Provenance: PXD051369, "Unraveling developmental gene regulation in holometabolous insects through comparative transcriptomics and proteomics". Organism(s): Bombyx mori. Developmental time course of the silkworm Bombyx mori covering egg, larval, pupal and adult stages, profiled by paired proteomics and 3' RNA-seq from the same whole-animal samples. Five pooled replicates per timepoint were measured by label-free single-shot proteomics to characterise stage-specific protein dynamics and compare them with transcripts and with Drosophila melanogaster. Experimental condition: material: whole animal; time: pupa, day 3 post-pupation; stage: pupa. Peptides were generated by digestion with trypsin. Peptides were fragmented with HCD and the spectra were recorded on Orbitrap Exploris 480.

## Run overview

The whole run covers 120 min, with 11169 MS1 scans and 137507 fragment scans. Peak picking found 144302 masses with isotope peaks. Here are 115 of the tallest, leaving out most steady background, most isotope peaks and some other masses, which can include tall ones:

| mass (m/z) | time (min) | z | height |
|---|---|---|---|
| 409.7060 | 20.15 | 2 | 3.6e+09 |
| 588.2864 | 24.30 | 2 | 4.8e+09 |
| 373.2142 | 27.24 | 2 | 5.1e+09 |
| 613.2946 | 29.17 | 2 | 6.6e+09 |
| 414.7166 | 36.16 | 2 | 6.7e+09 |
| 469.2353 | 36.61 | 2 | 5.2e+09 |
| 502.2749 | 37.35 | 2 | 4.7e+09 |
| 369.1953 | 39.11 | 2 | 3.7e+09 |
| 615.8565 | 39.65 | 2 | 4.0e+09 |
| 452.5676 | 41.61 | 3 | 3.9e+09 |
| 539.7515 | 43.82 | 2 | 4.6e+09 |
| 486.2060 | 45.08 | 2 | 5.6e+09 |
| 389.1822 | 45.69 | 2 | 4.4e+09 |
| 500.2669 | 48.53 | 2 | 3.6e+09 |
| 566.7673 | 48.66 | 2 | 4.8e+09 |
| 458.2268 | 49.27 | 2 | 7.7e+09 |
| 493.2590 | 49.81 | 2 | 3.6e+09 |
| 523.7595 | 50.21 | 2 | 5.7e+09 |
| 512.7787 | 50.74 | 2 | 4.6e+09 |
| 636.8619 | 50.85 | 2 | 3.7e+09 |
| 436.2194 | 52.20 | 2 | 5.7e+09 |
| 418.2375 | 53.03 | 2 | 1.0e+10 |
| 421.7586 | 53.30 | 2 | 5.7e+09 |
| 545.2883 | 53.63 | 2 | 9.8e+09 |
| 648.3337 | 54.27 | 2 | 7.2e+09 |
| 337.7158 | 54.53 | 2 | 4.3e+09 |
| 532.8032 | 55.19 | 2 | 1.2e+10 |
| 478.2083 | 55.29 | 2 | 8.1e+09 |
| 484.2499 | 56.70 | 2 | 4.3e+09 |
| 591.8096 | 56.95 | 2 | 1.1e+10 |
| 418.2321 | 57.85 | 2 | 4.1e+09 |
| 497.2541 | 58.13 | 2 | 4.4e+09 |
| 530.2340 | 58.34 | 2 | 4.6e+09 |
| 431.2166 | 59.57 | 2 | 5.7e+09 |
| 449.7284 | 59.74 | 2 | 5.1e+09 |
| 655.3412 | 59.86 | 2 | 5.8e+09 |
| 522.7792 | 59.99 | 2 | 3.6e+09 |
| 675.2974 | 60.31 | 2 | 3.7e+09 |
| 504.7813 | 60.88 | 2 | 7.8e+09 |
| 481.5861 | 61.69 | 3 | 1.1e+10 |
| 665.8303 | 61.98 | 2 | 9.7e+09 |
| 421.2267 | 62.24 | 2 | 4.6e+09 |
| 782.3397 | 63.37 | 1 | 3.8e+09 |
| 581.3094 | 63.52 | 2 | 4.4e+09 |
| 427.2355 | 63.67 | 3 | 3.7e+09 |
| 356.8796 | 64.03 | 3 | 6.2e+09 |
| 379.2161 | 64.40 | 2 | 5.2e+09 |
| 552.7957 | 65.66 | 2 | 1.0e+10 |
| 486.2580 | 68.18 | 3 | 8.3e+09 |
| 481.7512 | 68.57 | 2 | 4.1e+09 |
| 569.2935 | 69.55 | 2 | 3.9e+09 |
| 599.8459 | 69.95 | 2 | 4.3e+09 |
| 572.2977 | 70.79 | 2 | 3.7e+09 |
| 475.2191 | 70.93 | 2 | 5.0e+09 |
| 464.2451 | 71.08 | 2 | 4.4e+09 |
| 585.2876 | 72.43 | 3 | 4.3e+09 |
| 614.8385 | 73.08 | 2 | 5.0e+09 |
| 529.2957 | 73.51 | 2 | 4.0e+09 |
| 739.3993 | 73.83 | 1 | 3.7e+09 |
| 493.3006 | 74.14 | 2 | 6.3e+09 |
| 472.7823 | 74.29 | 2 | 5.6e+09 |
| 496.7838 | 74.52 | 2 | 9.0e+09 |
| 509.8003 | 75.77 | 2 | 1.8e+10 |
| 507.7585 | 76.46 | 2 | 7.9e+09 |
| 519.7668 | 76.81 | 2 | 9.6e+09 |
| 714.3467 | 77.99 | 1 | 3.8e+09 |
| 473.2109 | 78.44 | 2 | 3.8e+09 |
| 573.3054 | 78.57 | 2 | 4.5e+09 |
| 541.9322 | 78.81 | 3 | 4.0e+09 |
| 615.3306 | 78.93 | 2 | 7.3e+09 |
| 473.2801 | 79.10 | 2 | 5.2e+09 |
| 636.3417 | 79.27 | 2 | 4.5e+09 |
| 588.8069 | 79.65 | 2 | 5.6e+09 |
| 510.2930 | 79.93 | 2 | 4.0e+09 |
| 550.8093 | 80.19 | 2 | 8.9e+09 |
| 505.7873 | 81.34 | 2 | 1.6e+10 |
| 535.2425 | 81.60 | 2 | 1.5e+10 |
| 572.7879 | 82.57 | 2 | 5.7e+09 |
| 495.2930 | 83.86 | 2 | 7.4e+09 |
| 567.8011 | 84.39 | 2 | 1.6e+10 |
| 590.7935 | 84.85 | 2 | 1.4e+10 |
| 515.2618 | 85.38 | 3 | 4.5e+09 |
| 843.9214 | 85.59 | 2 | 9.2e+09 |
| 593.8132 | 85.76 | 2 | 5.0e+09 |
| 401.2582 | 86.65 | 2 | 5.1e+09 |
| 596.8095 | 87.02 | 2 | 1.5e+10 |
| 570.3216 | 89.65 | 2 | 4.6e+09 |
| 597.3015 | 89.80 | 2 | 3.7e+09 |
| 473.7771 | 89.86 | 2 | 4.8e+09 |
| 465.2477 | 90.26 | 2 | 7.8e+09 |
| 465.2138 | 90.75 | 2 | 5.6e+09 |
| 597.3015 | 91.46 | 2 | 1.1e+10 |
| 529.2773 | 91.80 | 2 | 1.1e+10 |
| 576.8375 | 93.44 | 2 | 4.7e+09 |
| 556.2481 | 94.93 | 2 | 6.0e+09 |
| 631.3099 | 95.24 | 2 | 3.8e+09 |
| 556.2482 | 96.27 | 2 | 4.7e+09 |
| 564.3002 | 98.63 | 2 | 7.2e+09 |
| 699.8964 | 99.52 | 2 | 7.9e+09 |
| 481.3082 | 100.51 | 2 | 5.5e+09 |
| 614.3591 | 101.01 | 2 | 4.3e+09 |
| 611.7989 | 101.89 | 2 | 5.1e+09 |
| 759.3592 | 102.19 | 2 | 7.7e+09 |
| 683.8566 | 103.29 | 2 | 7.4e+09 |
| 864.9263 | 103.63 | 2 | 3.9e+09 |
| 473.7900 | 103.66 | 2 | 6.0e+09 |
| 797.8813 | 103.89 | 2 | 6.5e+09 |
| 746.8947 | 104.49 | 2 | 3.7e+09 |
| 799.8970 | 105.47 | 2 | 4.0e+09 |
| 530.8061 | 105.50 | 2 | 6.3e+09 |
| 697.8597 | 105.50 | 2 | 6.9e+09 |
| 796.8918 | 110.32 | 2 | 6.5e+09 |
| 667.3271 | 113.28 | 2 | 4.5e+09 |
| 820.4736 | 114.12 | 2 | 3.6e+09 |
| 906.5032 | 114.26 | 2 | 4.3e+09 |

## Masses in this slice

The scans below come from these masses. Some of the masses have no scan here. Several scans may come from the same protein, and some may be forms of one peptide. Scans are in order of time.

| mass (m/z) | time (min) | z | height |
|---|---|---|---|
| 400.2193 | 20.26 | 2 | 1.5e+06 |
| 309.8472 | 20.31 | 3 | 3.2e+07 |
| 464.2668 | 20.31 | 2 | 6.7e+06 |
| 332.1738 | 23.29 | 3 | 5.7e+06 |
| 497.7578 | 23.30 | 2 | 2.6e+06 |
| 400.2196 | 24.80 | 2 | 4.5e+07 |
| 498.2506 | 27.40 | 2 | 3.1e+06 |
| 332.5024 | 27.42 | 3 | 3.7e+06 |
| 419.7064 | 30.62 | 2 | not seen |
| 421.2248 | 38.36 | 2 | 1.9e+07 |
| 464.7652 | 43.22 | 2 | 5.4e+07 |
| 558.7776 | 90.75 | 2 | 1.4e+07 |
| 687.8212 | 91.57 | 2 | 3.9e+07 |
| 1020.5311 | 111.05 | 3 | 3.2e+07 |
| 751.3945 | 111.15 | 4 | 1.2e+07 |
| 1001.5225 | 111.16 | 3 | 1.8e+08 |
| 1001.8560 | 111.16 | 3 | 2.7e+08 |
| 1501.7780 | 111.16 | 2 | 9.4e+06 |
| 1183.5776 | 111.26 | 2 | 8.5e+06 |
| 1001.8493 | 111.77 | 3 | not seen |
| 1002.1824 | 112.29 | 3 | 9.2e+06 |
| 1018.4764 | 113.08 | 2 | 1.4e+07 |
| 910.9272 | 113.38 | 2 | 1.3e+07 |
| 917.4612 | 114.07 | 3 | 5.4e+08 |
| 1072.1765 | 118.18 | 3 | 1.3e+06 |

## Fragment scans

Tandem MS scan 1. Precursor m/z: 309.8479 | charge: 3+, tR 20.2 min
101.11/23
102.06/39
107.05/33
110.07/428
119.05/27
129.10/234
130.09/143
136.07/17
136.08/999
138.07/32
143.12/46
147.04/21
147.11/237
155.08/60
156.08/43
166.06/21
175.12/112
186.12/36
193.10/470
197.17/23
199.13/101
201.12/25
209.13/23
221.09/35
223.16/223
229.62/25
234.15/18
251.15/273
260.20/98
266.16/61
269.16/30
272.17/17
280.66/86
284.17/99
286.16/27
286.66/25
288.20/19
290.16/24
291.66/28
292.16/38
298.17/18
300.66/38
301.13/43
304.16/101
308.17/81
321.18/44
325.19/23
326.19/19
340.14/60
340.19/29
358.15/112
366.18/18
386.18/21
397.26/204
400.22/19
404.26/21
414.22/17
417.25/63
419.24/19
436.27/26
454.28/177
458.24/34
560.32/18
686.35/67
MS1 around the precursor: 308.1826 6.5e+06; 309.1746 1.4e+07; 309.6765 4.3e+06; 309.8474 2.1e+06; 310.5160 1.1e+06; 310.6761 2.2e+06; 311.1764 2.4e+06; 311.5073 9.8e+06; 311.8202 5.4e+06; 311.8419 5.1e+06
Peak assignments:
y1: 147.11
y2: 234.15
y3: 321.18
y4: 458.24
y4++: 229.62
y6: 686.35
y7++: 400.22
y1-H2O: 129.10
y1-NH3: 130.09
b3-NH3: 340.19
a1: 101.11
Imm-H: 110.07
Best candidate: KIDLHSSK - confident

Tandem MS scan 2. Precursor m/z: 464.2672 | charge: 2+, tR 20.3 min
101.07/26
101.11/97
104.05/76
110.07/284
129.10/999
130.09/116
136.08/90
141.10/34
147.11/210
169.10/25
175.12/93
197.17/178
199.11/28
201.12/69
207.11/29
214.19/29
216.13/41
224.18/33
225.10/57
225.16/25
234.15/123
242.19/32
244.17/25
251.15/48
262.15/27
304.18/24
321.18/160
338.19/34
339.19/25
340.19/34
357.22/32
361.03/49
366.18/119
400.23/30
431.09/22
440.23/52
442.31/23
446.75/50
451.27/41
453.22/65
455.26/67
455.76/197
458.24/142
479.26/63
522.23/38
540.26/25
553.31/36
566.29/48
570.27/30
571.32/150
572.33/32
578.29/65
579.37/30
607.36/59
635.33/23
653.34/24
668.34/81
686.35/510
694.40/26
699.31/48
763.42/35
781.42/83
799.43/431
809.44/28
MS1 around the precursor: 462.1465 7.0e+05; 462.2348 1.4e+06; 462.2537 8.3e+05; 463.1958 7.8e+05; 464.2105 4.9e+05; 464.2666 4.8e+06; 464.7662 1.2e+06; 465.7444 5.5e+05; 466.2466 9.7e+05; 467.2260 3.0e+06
The same neutral mass as scan 1, at another charge and at about the same time. Shared peaks include that scan's y1, y2, y3, y4, y6 and y7++.
Peak assignments:
y1: 147.11
y2: 234.15
y3: 321.18
y4: 458.24
y5: 571.32
y6: 686.35
y7: 799.43
y7++: 400.23
b2: 242.19
b3: 357.22
b5: 607.36
b5++: 304.18
b7: 781.42
y1-H2O: 129.10
y1-NH3: 130.09
y2-H2O: 216.13
y4-H2O: 440.23
y5-H2O: 553.31
y6-H2O: 668.34
b2-H2O: 224.18
b2-NH3: 225.16
b3-NH3: 340.19
b7-H2O: 763.42
a1: 101.11
a2: 214.19
prec-H2O++: 455.26
prec-NH3++: 455.76
int. HS: 225.10
int. LH: 251.15
int. LHS: 338.19
int. DLH: 366.18
int. IDLH: 479.26
Imm-H: 110.07
Best candidate: KIDLHSSK - confident

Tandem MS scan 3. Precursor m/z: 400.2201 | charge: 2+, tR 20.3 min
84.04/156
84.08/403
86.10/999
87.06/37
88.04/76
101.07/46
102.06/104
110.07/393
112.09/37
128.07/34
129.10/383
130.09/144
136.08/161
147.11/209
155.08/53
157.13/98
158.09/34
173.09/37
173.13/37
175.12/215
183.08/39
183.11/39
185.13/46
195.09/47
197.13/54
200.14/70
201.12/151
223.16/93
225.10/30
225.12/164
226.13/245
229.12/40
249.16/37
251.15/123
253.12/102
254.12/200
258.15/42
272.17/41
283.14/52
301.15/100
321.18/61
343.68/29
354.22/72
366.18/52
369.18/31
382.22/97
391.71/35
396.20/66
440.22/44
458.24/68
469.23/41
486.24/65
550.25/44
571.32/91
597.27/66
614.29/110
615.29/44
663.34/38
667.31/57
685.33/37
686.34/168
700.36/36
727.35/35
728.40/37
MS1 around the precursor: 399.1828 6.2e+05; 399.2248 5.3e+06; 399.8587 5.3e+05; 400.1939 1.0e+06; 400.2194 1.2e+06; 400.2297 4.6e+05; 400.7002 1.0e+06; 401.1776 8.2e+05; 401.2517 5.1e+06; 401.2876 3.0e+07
Compared with scan 2, this peptide measures about 128.09 Da lighter. Recurring here: scan 2's y1, y3, y4 and y5. Moved by the same mass: scan 2's b3 to 229.12 (b2 here).
Peak assignments:
y1: 147.11
y3: 321.18
y4: 458.24
y5: 571.32
y6++: 343.68
b2: 229.12
y1-H2O: 129.10
y1-NH3: 130.09
y4-H2O: 440.22
a2: 201.12
prec-NH3++: 391.71
Imm-K-NH3: 84.08
Imm-L/I: 86.10
Imm-D: 88.04
Imm-H: 110.07
Best candidate: IDLHSSK - probable

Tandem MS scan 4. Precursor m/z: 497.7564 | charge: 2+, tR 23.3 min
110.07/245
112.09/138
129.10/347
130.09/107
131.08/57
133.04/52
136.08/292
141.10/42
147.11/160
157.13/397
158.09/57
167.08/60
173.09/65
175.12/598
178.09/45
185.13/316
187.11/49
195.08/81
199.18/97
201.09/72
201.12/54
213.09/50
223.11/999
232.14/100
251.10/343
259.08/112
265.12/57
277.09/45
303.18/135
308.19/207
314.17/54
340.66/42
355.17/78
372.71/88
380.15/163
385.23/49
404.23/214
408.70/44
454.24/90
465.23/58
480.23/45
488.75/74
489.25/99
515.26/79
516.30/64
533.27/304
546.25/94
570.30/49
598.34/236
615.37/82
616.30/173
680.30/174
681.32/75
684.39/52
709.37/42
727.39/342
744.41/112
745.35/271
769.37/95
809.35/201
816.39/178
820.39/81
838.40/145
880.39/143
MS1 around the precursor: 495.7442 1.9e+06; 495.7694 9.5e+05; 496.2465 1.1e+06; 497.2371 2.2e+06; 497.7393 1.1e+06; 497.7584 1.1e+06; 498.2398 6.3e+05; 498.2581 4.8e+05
Peak assignments:
y1: 175.12
y4: 516.30
y5: 615.37
y5++: 308.19
y6: 744.41
y6++: 372.71
y7++: 454.24
b2: 251.10
b3: 380.15
b7: 820.39
y1-NH3: 158.09
y3-NH3: 385.23
y5-NH3: 598.34
y6-NH3: 727.39
a2: 223.11
prec-H2O++: 488.75
Imm-R-NH3: 112.09
Imm-Y: 136.08
Best candidate: SYEVNARR - confident
Likely co-fragmented peptide: LAEM[Oxidation]ETAGR (2+), giving b2 185.13, y2 232.14, y3 303.18, b3 314.17, y4 404.23, y5 533.27, y6 680.30, y7 809.35, y8 880.39

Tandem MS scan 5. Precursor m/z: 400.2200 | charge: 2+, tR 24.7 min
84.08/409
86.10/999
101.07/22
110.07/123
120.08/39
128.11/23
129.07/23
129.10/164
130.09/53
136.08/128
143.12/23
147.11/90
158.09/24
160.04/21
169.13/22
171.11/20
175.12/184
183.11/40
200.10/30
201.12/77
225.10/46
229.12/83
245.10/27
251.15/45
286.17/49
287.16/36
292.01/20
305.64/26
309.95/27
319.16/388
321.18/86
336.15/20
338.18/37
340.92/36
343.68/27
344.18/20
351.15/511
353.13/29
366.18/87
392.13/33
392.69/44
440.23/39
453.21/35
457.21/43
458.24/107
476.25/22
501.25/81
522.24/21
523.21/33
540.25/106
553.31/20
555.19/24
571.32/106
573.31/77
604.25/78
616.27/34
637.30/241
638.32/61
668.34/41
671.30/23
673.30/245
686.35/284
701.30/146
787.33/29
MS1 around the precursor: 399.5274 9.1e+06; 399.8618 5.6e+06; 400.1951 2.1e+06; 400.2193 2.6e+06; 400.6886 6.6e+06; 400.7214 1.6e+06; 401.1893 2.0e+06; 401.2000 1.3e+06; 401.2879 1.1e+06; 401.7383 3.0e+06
The same precursor as scan 3, but 4 min later. Shared peaks include that scan's b2, y1, y3, y4, y5 and y6++.
Peak assignments:
y1: 147.11
y3: 321.18
y4: 458.24
y5: 571.32
y5++: 286.17
y6: 686.35
y6++: 343.68
b2: 229.12
y1-H2O: 129.10
y1-NH3: 130.09
y4-H2O: 440.23
y5-H2O: 553.31
y6-H2O: 668.34
a2: 201.12
int. LHS: 338.18
int. DLH: 366.18
int. DLHS: 453.21
Imm-K-NH3: 84.08
Imm-L/I: 86.10
Imm-H: 110.07
Best candidate: IDLHSSK - likely

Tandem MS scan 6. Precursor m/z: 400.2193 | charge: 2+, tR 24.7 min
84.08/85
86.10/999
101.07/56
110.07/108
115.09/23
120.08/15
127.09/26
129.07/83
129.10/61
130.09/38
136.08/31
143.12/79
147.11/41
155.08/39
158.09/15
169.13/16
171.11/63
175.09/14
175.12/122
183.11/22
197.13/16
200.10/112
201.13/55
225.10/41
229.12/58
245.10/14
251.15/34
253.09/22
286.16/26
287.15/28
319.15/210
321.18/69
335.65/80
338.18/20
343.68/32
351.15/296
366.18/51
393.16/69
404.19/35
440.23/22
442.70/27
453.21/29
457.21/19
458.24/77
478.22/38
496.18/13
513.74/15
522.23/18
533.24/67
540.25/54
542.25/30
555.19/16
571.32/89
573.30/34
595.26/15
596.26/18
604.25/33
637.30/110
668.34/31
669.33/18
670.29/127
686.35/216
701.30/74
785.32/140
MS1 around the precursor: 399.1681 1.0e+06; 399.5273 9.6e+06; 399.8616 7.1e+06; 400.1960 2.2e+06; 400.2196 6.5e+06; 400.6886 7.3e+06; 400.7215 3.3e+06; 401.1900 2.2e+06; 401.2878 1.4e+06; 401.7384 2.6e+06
The same precursor as scan 3, but 4 min later. The peaks in common include that scan's b2, y1, y3, y4, y5 and y6++.
Peak assignments:
y1: 147.11
y3: 321.18
y4: 458.24
y5: 571.32
y5++: 286.16
y6: 686.35
y6++: 343.68
b2: 229.12
y1-H2O: 129.10
y1-NH3: 130.09
y4-H2O: 440.23
y6-H2O: 668.34
a2: 201.13
int. HS: 225.10
int. LH: 251.15
int. LHS: 338.18
int. DLH: 366.18
int. DLHS: 453.21
Imm-K-NH3: 84.08
Imm-L/I: 86.10
Imm-H: 110.07
Best candidate: IDLHSSK - likely
Likely co-fragmented peptide: LGAAVDHENDR (3+), giving b2 171.11, y1 175.12, y3 404.19, y4 533.24, y5 670.29, y6 785.32

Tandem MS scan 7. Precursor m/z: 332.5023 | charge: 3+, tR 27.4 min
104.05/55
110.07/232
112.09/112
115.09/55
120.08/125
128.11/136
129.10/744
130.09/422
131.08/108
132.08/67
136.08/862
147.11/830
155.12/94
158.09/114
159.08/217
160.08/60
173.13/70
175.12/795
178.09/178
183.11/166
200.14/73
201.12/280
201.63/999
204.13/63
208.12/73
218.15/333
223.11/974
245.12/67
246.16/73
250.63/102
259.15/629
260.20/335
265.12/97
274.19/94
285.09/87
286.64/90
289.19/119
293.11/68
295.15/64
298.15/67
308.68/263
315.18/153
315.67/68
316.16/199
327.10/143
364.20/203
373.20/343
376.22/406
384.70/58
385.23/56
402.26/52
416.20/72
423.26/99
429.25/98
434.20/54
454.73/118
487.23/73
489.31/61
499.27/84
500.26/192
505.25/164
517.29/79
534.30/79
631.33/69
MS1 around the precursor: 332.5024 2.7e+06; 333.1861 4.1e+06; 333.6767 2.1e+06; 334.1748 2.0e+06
Relative to scan 4, the neutral mass is about 0.99 Da heavier. Shared peaks include that scan's y1. Moved by the same mass, divided by the ion's charge: scan 4's y4 to 517.29, y5++ to 308.68, y6++ to 373.20, y7++ to 454.73.
Peak assignments:
y1: 175.12
y3: 402.26
y3++: 201.63
y4: 517.29
y4++: 259.15
y5++: 308.68
y6++: 373.20
y7++: 454.73
y1-NH3: 158.09
y3-NH3: 385.23
y4-H2O: 499.27
y4-NH3: 500.26
y4-NH3++: 250.63
y6-H2O++: 364.20
a2: 223.11
int. YE-CO: 265.12
int. YE: 293.11
Imm-R-NH3: 112.09
Imm-Y: 136.08
Best candidate: SYEVN[Deamidated]ARR - confident

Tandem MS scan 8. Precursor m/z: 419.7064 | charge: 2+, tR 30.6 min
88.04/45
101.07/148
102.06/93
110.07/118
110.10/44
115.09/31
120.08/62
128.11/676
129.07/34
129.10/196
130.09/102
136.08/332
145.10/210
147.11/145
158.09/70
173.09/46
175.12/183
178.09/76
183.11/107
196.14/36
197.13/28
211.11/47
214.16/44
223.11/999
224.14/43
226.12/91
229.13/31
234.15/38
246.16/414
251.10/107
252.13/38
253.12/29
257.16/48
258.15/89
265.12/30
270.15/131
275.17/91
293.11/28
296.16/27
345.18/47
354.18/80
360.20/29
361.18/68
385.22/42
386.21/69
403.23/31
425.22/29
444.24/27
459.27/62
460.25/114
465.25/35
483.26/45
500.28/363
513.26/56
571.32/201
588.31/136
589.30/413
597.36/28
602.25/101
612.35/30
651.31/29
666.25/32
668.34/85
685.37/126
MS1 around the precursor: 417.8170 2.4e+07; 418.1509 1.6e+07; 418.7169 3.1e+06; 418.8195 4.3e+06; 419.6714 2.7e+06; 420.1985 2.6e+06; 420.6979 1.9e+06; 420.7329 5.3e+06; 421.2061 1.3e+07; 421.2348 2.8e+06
Against scan 4, this peptide measures about 156.10 Da lighter. The peaks in common include scan 4's b2 and y1. Shifted by that mass: that scan's y4 to 360.20 (y3 here), y5 to 459.27 (y4 here), y6 to 588.31 (y5 here).
Peak assignments:
y1: 175.12
y2: 246.16
y3: 360.20
y4: 459.27
y5: 588.31
b2: 251.10
y1-NH3: 158.09
y2-NH3: 229.13
a2: 223.11
Imm-E: 102.06
Imm-Y: 136.08
Best candidate: SYEVNAR - confident

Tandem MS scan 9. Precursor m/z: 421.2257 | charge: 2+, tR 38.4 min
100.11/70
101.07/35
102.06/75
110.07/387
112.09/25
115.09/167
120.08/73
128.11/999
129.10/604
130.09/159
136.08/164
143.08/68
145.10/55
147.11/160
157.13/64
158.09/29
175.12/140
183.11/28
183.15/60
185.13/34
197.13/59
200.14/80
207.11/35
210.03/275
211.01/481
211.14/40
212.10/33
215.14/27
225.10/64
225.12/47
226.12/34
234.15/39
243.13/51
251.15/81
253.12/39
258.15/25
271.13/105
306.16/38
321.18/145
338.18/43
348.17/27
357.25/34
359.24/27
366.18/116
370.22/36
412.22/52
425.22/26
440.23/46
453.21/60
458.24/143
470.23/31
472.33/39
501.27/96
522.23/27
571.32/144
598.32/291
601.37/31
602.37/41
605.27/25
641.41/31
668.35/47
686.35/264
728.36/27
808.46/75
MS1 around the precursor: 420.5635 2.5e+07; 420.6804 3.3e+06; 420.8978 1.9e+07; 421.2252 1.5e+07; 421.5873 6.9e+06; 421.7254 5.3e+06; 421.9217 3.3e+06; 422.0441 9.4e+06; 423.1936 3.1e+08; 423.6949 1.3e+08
Compared with scan 3, the neutral mass is about 42.01 Da heavier. Shared peaks include that scan's y1, y3, y4 and y5. Shifted by that mass: scan 3's b2 to 271.13.
Peak assignments:
y1: 147.11
y2: 234.15
y3: 321.18
y4: 458.24
y5: 571.32
y6: 686.35
b2: 271.13
b6++: 348.17
y1-H2O: 129.10
y1-NH3: 130.09
y4-H2O: 440.23
b2-H2O: 253.12
a1: 128.11
a2: 243.13
prec-H2O++: 412.22
int. HS: 225.10
int. LH: 251.15
int. LHS: 338.18
int. DLH: 366.18
int. LHSS: 425.22
int. DLHS: 453.21
Imm-H: 110.07
Best candidate: [Acetyl]-IDLHSSK - probable

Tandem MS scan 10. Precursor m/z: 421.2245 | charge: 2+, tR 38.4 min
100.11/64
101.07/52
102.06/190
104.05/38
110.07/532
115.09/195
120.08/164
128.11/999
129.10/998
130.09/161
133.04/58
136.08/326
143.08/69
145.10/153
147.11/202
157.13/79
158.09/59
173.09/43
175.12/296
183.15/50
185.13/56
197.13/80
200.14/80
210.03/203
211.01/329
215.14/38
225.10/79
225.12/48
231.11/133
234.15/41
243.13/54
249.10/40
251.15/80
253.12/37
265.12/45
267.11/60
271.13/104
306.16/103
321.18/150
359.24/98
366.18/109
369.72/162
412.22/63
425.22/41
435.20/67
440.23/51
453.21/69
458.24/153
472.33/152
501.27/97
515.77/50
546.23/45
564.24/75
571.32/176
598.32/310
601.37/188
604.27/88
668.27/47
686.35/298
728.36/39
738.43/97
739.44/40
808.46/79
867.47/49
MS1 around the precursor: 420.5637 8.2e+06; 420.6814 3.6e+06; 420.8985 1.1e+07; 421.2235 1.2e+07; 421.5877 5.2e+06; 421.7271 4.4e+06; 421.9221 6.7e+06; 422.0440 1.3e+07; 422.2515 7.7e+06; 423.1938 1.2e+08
Same precursor as scan 9 and at about the same time. Recurring here: that scan's b2, y1, y2, y3, y4, y5 and y6.
Peak assignments:
y1: 147.11
y2: 234.15
y3: 321.18
y4: 458.24
y5: 571.32
y6: 686.35
b2: 271.13
y1-H2O: 129.10
y1-NH3: 130.09
y4-H2O: 440.23
b2-H2O: 253.12
a1: 128.11
a2: 243.13
prec-H2O++: 412.22
int. DLH: 366.18
int. DLHS: 453.21
Imm-H: 110.07
Best candidate: [Acetyl]-IDLHSSK - probable

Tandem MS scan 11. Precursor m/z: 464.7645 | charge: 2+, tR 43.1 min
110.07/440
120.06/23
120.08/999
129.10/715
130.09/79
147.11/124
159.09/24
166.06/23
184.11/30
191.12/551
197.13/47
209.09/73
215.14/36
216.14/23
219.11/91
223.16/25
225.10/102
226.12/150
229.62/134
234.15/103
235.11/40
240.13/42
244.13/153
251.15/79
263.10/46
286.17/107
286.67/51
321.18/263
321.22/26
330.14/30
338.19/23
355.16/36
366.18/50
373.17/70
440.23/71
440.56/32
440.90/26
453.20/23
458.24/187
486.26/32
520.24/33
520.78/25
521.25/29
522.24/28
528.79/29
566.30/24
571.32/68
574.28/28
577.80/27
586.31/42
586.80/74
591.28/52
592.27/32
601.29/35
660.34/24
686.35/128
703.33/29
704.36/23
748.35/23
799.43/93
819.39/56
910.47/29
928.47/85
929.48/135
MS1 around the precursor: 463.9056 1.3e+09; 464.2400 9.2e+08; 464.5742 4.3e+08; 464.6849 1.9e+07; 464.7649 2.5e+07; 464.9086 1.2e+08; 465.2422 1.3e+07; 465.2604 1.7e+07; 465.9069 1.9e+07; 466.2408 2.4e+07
Peak assignments:
y1: 147.11
y2: 234.15
y3: 321.18
y4: 458.24
y4++: 229.62
y5: 571.32
y5++: 286.17
y6: 686.35
y7: 799.43
y1-H2O: 129.10
y1-NH3: 130.09
y2-H2O: 216.14
y4-H2O: 440.23
int. LHS: 338.19
int. DLH: 366.18
Imm-H: 110.07
Best candidate: KIDLHSSK as its M+1 isotope - probable

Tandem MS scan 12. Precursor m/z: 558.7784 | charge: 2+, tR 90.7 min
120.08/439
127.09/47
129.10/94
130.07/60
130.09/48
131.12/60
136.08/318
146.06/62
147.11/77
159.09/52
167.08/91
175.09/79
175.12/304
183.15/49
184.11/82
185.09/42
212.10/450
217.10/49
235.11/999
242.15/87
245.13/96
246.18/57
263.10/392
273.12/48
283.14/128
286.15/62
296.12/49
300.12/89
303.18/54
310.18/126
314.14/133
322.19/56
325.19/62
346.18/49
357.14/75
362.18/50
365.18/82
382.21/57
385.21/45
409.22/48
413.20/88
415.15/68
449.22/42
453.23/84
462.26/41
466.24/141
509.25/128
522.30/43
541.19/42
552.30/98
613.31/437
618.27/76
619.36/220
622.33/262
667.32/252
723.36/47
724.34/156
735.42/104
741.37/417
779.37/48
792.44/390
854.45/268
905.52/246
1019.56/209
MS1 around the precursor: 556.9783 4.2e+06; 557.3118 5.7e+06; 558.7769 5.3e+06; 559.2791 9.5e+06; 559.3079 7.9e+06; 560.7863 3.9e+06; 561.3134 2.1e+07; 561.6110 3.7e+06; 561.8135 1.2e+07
Peak assignments:
y1: 175.12
y2: 303.18
y3: 466.24
y4: 613.31
y5: 741.37
y6: 854.45
b2: 263.10
y2-NH3: 286.15
y3-NH3: 449.22
y5-NH3: 724.34
a2: 235.11
int. LQ: 242.15
Imm-F: 120.08
Imm-Y: 136.08
Best candidate: DFLQFYQR - confident

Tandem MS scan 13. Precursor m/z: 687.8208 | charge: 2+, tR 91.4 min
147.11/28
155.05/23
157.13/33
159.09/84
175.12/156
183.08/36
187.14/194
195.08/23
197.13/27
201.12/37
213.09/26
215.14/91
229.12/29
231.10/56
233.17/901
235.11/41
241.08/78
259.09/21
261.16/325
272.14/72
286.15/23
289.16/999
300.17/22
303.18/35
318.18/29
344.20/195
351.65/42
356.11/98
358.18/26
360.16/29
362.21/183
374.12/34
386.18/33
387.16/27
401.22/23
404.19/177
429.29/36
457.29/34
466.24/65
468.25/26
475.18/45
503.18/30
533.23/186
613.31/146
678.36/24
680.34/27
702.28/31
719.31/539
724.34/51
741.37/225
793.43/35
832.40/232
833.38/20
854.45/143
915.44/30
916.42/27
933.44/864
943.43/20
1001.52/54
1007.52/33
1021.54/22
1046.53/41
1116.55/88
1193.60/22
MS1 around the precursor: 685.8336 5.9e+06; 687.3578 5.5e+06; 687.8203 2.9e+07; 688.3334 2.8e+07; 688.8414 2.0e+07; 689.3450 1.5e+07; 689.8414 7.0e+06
Against scan 12, this peptide measures about 258.08 Da heavier. Shared peaks include scan 12's y1, y2, y3, y4, y5 and y6.
Peak assignments:
y1: 175.12
y2: 303.18
y3: 466.24
y4: 613.31
y5: 741.37
y6: 854.45
y7: 1001.52
y8: 1116.55
b2: 259.09
b3: 374.12
y2-NH3: 286.15
y5-NH3: 724.34
b2-H2O: 241.08
b3-H2O: 356.11
b4-H2O: 503.18
a2: 231.10
Best candidate: EEDFLQFYQR - confident

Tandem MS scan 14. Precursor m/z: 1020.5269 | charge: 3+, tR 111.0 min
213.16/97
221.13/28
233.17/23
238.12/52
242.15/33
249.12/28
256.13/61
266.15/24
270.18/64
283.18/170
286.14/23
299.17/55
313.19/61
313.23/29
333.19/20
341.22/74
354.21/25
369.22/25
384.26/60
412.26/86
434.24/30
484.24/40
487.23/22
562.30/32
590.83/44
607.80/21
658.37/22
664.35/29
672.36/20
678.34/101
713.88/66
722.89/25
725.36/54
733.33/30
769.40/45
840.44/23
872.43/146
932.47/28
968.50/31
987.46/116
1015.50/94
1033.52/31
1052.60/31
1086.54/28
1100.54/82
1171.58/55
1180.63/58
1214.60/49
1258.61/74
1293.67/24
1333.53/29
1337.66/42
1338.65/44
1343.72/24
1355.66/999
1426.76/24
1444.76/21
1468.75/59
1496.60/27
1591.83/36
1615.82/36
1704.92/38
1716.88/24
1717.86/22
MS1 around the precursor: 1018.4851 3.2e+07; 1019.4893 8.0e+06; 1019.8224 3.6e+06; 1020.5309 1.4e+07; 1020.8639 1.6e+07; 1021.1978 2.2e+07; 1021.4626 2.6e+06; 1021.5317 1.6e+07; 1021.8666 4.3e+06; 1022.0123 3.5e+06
Peak assignments:
y3: 333.19
y4: 434.24
y5: 562.30
y6: 725.36
y7: 872.43
y8: 987.46
y9: 1100.54
y10: 1171.58
y11: 1258.61
y12: 1355.66
y12++: 678.34
y13: 1468.75
y14: 1615.82
y15: 1716.88
b2: 213.16
b3: 270.18
b4: 341.22
b5: 412.26
b10: 1052.60
b11++: 590.83
b12: 1343.72
b12++: 672.36
b13: 1444.76
b13++: 722.89
b14: 1591.83
b15: 1704.92
y12-H2O: 1337.66
y12-NH3: 1338.65
b13-H2O: 1426.76
b13-H2O++: 713.88
a4: 313.23
a5: 384.26
int. TF-CO: 221.13
int. PSA-H2O: 238.12
int. LGA: 242.15
int. TF: 249.12
int. PSA: 256.13
int. PK[Carbamidomethyl]: 283.18
int. LGAA: 313.19
int. APK[Carbamidomethyl]: 354.21
int. IPSA: 369.22
int. PSALD: 484.24
int. PFNQ: 487.23
int. PK[Carbamidomethyl]PFNQ: 769.40
Best candidate: VLGAAPK[Carbamidomethyl]PFNQYTFIPSALDFYQTSAR - likely

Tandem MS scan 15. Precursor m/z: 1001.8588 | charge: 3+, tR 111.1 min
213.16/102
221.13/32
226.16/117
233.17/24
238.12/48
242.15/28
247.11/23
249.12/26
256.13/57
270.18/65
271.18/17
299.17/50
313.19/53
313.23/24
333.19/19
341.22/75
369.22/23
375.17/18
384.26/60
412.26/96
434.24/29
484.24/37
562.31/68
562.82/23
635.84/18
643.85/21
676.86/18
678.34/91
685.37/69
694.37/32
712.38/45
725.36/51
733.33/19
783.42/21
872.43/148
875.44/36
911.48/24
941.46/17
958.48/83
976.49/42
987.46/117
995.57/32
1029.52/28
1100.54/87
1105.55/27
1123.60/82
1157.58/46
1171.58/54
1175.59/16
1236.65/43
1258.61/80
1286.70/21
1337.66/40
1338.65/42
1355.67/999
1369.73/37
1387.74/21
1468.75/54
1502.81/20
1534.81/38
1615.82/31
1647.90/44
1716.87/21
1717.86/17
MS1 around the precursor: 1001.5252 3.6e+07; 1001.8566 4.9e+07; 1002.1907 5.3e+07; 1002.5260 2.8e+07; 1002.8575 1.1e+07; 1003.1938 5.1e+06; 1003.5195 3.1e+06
Peak assignments:
y3: 333.19
y4: 434.24
y6: 725.36
y7: 872.43
y8: 987.46
y9: 1100.54
y10: 1171.58
y11: 1258.61
y12: 1355.67
y12++: 678.34
y13: 1468.75
y14: 1615.82
y15: 1716.87
b2: 213.16
b3: 270.18
b4: 341.22
b5: 412.26
b10: 995.57
b12: 1286.70
b12++: 643.85
b13: 1387.74
b13++: 694.37
b14: 1534.81
b15: 1647.90
y12-H2O: 1337.66
y12-NH3: 1338.65
b13-H2O: 1369.73
b13-H2O++: 685.37
a4: 313.23
a5: 384.26
int. TF-CO: 221.13
int. PK: 226.16
int. PSA-H2O: 238.12
int. LGA: 242.15
int. TF: 249.12
int. PSA: 256.13
int. LGAA: 313.19
int. IPSA: 369.22
int. PSALD: 484.24
int. PKPFNQ: 712.38
Best candidate: VLGAAPKPFNQYTFIPSALDFYQTSAR as its M+1 isotope - confident

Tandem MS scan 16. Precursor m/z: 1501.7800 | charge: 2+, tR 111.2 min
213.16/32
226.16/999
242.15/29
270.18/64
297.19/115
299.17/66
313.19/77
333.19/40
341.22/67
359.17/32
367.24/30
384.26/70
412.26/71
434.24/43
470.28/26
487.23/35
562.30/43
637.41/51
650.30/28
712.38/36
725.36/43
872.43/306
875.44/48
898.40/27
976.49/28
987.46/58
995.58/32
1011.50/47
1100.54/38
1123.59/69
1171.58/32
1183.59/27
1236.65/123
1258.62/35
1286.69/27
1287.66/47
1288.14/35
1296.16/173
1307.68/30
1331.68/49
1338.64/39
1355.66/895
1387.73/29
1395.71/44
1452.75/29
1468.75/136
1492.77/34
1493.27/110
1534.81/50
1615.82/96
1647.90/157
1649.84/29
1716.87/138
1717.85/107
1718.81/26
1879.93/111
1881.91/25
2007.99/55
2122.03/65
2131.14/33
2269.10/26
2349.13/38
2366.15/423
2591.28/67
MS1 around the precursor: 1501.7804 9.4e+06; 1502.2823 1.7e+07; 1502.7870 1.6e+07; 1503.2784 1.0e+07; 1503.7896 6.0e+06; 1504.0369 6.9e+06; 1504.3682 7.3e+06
Peak assignments:
y3: 333.19
y4: 434.24
y5: 562.30
y6: 725.36
y7: 872.43
y8: 987.46
y9: 1100.54
y10: 1171.58
y11: 1258.62
y12: 1355.66
y13: 1468.75
y14: 1615.82
y15: 1716.87
y16: 1879.93
y17: 2007.99
y18: 2122.03
y19: 2269.10
y20: 2366.15
y20++: 1183.59
y22++: 1296.16
y23++: 1331.68
y25++: 1395.71
b2: 213.16
b3: 270.18
b4: 341.22
b5: 412.26
b7: 637.41
b10: 995.58
b12: 1286.69
b14: 1534.81
b15: 1647.90
b20: 2131.14
y12-NH3: 1338.64
y20-NH3: 2349.13
a5: 384.26
prec-H2O++: 1492.77
prec-NH3++: 1493.27
int. PK: 226.16
int. LGA: 242.15
int. APK: 297.19
int. LGAA: 313.19
int. PFN: 359.17
int. PKPF: 470.28
int. PFNQ: 487.23
int. PFNQY: 650.30
int. PKPFNQ: 712.38
Best candidate: VLGAAPKPFNQYTFIPSALDFYQTSAR - confident

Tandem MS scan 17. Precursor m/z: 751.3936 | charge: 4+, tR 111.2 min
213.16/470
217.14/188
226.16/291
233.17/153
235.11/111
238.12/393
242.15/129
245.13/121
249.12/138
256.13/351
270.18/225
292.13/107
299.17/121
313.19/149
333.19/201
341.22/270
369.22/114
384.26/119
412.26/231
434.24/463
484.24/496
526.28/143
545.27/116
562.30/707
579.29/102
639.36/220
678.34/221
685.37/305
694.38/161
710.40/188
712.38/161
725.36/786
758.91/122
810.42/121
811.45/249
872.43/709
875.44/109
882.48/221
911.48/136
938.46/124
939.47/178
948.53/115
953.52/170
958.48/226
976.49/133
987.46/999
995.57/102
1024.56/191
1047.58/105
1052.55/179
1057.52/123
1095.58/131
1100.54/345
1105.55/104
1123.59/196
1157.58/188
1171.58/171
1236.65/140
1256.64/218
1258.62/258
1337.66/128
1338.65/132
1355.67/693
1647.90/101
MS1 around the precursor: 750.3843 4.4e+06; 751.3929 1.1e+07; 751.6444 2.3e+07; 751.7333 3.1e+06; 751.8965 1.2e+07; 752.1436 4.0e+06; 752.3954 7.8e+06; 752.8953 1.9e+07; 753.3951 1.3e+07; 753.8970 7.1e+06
Same neutral mass as scan 16, in a different charge state and at about the same time. Shared peaks include scan 16's y5, y6, y7, y8, y9, y10, y11 and y12.
Peak assignments:
y3: 333.19
y4: 434.24
y5: 562.30
y6: 725.36
y7: 872.43
y8: 987.46
y9: 1100.54
y10: 1171.58
y11: 1258.62
y12: 1355.67
y12++: 678.34
b2: 213.16
b3: 270.18
b4: 341.22
b5: 412.26
b10: 995.57
b13++: 694.38
b15: 1647.90
y5-NH3: 545.27
y12-H2O: 1337.66
y12-NH3: 1338.65
b13-H2O++: 685.37
b14-H2O++: 758.91
a5: 384.26
int. PK: 226.16
int. PSA-H2O: 238.12
int. LGA: 242.15
int. PF: 245.13
int. TF: 249.12
int. PSA: 256.13
int. QY: 292.13
int. LGAA: 313.19
int. PSALD: 484.24
int. PKPFNQ: 712.38
Best candidate: VLGAAPKPFNQYTFIPSALDFYQTSAR - confident

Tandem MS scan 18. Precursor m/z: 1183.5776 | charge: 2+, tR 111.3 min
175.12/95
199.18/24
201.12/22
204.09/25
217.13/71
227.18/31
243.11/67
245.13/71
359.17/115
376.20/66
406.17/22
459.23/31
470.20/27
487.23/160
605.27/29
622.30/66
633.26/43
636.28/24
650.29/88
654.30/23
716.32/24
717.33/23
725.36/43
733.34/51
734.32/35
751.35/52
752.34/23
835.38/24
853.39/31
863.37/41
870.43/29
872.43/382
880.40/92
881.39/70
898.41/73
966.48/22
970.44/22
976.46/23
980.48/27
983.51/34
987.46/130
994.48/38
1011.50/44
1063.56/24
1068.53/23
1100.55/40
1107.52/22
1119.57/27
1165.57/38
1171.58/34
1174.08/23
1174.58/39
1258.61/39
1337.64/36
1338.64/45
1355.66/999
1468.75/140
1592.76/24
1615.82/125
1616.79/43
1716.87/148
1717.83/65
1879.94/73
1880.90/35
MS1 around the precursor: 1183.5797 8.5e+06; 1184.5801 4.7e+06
Compared with scan 17, the neutral mass is about 636.40 Da lighter. Shared peaks include scan 17's y6, y7, y8, y9, y10, y11 and y12. Shifted by that mass: scan 17's b15 to 1011.50 (b8 here).
Peak assignments:
y1: 175.12
y6: 725.36
y7: 872.43
y8: 987.46
y9: 1100.55
y10: 1171.58
y11: 1258.61
y12: 1355.66
y13: 1468.75
y14: 1615.82
y15: 1716.87
y16: 1879.94
b2: 245.13
b3: 359.17
b4: 487.23
b5: 650.29
b6: 751.35
b7: 898.41
b8: 1011.50
y12-H2O: 1337.64
y12-NH3: 1338.64
b4-NH3: 470.20
b6-H2O: 733.34
b6-NH3: 734.32
b7-H2O: 880.40
b7-NH3: 881.39
b8-NH3: 994.48
a2: 217.13
a4: 459.23
a5: 622.30
a8: 983.51
prec-H2O++: 1174.58
int. NQ: 243.11
int. NQY: 406.17
Best candidate: PFNQYTFIPSALDFYQTSAR - confident

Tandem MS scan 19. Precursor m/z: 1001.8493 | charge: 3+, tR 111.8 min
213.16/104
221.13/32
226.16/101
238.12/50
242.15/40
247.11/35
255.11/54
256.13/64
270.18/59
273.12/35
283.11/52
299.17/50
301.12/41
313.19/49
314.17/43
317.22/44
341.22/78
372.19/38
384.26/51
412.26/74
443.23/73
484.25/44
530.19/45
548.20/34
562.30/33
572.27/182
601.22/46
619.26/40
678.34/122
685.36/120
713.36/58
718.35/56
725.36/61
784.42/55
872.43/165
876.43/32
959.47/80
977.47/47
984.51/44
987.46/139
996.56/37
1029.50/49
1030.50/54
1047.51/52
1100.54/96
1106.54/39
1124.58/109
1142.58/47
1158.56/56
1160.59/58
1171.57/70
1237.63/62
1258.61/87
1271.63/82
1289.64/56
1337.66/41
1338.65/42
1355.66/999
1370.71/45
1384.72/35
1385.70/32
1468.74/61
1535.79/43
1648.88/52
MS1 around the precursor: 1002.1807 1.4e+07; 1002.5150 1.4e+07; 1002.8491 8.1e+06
Compared with scan 16, this peptide measures about 0.98 Da heavier. Recurring here: that scan's y6, y7, y8, y9, y10, y11, y12 and y13. Shifted by that mass: scan 16's b10 to 996.56, b14 to 1535.79, b15 to 1648.88.
Peak assignments:
y5: 562.30
y6: 725.36
y7: 872.43
y8: 987.46
y9: 1100.54
y10: 1171.57
y11: 1258.61
y12: 1355.66
y12++: 678.34
y13: 1468.74
b2: 213.16
b3: 270.18
b4: 341.22
b5: 412.26
b10: 996.56
b14: 1535.79
b15: 1648.88
y12-H2O: 1337.66
y12-NH3: 1338.65
b13-H2O: 1370.71
a5: 384.26
int. PK: 226.16
int. PSA-H2O: 238.12
int. LGA: 242.15
int. PSA: 256.13
int. LGAA: 313.19
int. PKPFN[Deamidated]Q: 713.36
Best candidate: VLGAAPKPFN[Deamidated]QYTFIPSALDFYQTSAR - probable

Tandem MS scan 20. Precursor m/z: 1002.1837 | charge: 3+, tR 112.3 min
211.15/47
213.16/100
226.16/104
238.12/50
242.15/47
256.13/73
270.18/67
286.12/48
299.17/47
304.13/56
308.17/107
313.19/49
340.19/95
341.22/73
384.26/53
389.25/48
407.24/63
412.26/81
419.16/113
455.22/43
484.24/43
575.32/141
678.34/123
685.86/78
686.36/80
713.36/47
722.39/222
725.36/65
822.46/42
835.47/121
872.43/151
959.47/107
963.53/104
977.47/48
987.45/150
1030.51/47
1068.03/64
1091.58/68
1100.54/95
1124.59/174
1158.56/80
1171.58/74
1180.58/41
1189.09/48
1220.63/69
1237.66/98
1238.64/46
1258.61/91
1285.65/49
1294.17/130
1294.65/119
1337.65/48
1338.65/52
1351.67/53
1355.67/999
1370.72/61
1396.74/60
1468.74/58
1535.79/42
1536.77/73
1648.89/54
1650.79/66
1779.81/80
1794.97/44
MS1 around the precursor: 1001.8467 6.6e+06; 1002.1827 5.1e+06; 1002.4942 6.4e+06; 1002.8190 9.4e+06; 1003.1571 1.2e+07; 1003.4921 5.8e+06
Peak assignments:
y6: 725.36
y7: 872.43
y8: 987.45
y9: 1100.54
y10: 1171.58
y11: 1258.61
y12: 1355.67
y12++: 678.34
y13: 1468.74
b2: 213.16
b3: 270.18
b4: 341.22
b5: 412.26
b14: 1535.79
b15: 1648.89
b23++: 1285.65
y12-H2O: 1337.65
y12-NH3: 1338.65
b13-H2O: 1370.72
b13-H2O++: 685.86
b13-NH3++: 686.36
a5: 384.26
int. IP: 211.15
int. PK: 226.16
int. PSA-H2O: 238.12
int. LGA: 242.15
int. PSA: 256.13
int. LGAA: 313.19
int. PSALD: 484.24
int. PKPFN[Deamidated]Q: 713.36
Best candidate: VLGAAPKPFN[Deamidated]QYTFIPSALDFYQTSAR as its M+1 isotope - likely; or VLGAAPKPFNQ[Deamidated]YTFIPSALDFYQTSAR as its M+1 isotope - unlikely

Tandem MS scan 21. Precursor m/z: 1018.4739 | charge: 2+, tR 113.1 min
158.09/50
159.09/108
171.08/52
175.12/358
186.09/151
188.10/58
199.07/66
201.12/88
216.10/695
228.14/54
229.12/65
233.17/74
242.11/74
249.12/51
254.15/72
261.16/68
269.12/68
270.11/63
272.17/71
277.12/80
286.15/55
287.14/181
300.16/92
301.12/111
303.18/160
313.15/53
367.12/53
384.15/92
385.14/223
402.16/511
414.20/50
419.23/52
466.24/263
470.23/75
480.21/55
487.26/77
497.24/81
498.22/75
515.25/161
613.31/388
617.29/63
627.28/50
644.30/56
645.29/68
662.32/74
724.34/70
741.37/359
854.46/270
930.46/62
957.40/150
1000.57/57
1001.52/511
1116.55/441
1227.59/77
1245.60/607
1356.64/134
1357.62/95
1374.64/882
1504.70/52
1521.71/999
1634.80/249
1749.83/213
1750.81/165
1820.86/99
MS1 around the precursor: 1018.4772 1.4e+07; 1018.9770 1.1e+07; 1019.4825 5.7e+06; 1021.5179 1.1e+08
Compared with scan 13, the neutral mass is about 661.31 Da heavier. The peaks in common include scan 13's y1, y2, y3, y4, y5, y6, y7 and y8.
Peak assignments:
y1: 175.12
y2: 303.18
y3: 466.24
y4: 613.31
y5: 741.37
y6: 854.46
y7: 1001.52
y8: 1116.55
y9: 1245.60
y10: 1374.64
y11: 1521.71
y12: 1634.80
y13: 1749.83
y14: 1820.86
b2: 216.10
b3: 287.14
b4: 402.16
b5: 515.25
b6: 662.32
y1-NH3: 158.09
y2-NH3: 286.15
y5-NH3: 724.34
y9-H2O: 1227.59
y10-H2O: 1356.64
b2-NH3: 199.07
b3-H2O: 269.12
b3-NH3: 270.11
b4-H2O: 384.15
b4-NH3: 385.14
b5-H2O: 497.24
b5-NH3: 498.22
b6-H2O: 644.30
b6-NH3: 645.29
a2: 188.10
int. NA: 186.09
int. DL-CO: 201.12
int. DL: 229.12
int. LF-CO: 233.17
int. FE-CO: 249.12
int. LF: 261.16
int. FE: 277.12
int. ADL: 300.16
int. NAD: 301.12
int. NADL: 414.20
Best candidate: TNADLFEEDFLQFYQR - confident

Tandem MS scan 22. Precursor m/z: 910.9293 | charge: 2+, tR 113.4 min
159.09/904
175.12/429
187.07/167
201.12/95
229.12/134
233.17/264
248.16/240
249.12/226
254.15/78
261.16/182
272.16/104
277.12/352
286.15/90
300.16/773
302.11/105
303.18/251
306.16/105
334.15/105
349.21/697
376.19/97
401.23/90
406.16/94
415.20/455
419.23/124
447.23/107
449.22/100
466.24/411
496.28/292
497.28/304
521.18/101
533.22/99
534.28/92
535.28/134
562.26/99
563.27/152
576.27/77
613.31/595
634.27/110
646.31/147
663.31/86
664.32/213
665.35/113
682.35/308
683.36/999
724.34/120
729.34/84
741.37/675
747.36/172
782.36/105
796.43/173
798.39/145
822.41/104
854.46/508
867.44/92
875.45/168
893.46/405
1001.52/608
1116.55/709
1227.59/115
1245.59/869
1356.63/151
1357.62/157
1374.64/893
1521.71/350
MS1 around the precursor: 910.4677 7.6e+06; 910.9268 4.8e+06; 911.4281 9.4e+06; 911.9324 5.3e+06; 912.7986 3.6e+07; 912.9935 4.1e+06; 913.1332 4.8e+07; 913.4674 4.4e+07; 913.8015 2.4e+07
Compared with scan 21, the neutral mass is about 215.09 Da lighter. Recurring here: that scan's y4, y5, y6, y7, y8, y9, y10 and y11. Moved by the same mass: that scan's b4 to 187.07 (b2 here), b5 to 300.16 (b3 here), b6 to 447.23 (b4 here).
Peak assignments:
y1: 175.12
y2: 303.18
y3: 466.24
y4: 613.31
y5: 741.37
y6: 854.46
y7: 1001.52
y8: 1116.55
y9: 1245.59
y10: 1374.64
y11: 1521.71
b2: 187.07
b3: 300.16
b4: 447.23
b5: 576.27
y2-NH3: 286.15
y5-NH3: 724.34
y9-H2O: 1227.59
y10-H2O: 1356.63
y10-NH3: 1357.62
a3: 272.16
a4: 419.23
int. DL-CO: 201.12
int. DL: 229.12
int. LF-CO: 233.17
int. FE-CO: 249.12
int. LF: 261.16
int. FE: 277.12
int. DLF: 376.19
int. FEE: 406.16
Best candidate: ADLFEEDFLQFYQR - confident

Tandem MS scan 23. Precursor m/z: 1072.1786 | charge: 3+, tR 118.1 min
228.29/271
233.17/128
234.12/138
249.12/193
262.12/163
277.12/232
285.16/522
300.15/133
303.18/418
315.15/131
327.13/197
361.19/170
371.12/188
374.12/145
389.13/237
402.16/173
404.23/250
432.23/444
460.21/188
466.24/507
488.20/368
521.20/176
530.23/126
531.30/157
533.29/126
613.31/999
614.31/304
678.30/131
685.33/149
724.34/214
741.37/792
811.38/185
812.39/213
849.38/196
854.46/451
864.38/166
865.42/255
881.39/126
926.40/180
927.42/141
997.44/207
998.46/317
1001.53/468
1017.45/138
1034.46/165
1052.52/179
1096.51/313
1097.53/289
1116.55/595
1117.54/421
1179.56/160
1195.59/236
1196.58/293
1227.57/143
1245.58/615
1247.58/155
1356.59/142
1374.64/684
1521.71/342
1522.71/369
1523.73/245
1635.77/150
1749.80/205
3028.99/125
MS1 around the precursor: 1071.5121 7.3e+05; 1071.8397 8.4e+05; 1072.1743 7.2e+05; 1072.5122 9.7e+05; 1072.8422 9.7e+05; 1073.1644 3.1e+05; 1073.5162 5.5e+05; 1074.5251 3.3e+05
Compared with scan 21, this peptide measures about 1178.58 Da heavier. The peaks in common include scan 21's y5, y6, y7, y8, y9, y10, y11 and y13.
Peak assignments:
y2: 303.18
y3: 466.24
y4: 613.31
y5: 741.37
y6: 854.46
y7: 1001.53
y8: 1116.55
y9: 1245.58
y10: 1374.64
y11: 1521.71
y13: 1749.80
y24++: 1522.71
b3: 285.16
b4: 432.23
b5: 531.30
b8: 865.42
b10: 1179.56
y5-NH3: 724.34
y9-H2O: 1227.57
b7-NH3: 685.33
b9-NH3: 1034.46
a4: 404.23
int. NF-CO: 234.12
int. FE-CO: 249.12
int. NF: 262.12
int. FE: 277.12
int. ADL: 300.15
int. WQ: 315.15
int. VNF: 361.19
int. EED: 374.12
Best candidate: AVNFVGNYWQTNADLFEEDFLQFYQR - probable

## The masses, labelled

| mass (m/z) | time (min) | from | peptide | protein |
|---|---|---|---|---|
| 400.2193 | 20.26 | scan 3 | IDLHSSK | Arylphorin (G9I6Y1) |
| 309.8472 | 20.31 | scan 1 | KIDLHSSK | Arylphorin (G9I6Y1) |
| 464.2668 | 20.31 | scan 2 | KIDLHSSK | Arylphorin (G9I6Y1) |
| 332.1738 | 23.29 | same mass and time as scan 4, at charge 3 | SYEVNARR | Arylphorin (G9I6Y1) |
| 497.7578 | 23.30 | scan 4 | SYEVNARR | Arylphorin (G9I6Y1) |
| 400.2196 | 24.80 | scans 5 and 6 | IDLHSSK (uncertain) | Arylphorin (G9I6Y1), if the peptide is right |
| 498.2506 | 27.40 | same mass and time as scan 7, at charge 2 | SYEVN[Deamidated]ARR | Arylphorin (G9I6Y1) |
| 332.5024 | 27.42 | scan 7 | SYEVN[Deamidated]ARR | Arylphorin (G9I6Y1) |
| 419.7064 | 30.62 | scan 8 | SYEVNAR | Arylphorin (G9I6Y1) |
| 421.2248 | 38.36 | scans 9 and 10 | [Acetyl]-IDLHSSK | Arylphorin (G9I6Y1) |
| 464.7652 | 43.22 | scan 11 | KIDLHSSK as its M+1 isotope | Arylphorin (G9I6Y1) |
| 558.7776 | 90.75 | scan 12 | DFLQFYQR | Arylphorin (G9I6Y1) |
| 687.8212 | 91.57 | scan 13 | EEDFLQFYQR | Arylphorin (G9I6Y1) |
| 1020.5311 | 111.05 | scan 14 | VLGAAPK[Carbamidomethyl]PFNQYTFIPSALDFYQTSAR (uncertain) | Arylphorin (G9I6Y1), if the peptide is right |
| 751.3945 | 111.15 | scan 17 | VLGAAPKPFNQYTFIPSALDFYQTSAR | Arylphorin (G9I6Y1) |
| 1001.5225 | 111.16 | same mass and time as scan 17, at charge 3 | VLGAAPKPFNQYTFIPSALDFYQTSAR | Arylphorin (G9I6Y1) |
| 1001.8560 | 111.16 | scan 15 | VLGAAPKPFNQYTFIPSALDFYQTSAR as its M+1 isotope | Arylphorin (G9I6Y1) |
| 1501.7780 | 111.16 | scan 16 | VLGAAPKPFNQYTFIPSALDFYQTSAR | Arylphorin (G9I6Y1) |
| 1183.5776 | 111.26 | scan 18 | PFNQYTFIPSALDFYQTSAR | Arylphorin (G9I6Y1) |
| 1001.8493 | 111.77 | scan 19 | VLGAAPKPFN[Deamidated]QYTFIPSALDFYQTSAR | Arylphorin (G9I6Y1) |
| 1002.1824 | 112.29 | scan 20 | VLGAAPKPFN[Deamidated]QYTFIPSALDFYQTSAR as its M+1 isotope (uncertain) | Arylphorin (G9I6Y1) |
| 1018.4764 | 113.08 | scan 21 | TNADLFEEDFLQFYQR | Arylphorin (G9I6Y1) |
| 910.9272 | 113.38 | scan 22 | ADLFEEDFLQFYQR | Arylphorin (G9I6Y1) |
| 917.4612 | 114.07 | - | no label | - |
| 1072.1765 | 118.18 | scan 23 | AVNFVGNYWQTNADLFEEDFLQFYQR | Arylphorin (G9I6Y1) |

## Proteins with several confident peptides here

- Scans 1, 2, 3, 4, 7, 8, 9, 10, 11, 12, 13, 15, 16, 17, 18, 19, 20, 21, 22 and 23: 11 peptides of Arylphorin (100862800, G9I6Y1). These scans cover residues 352-420 of its 696 residues. Scans 5, 6 and 14 may belong here too.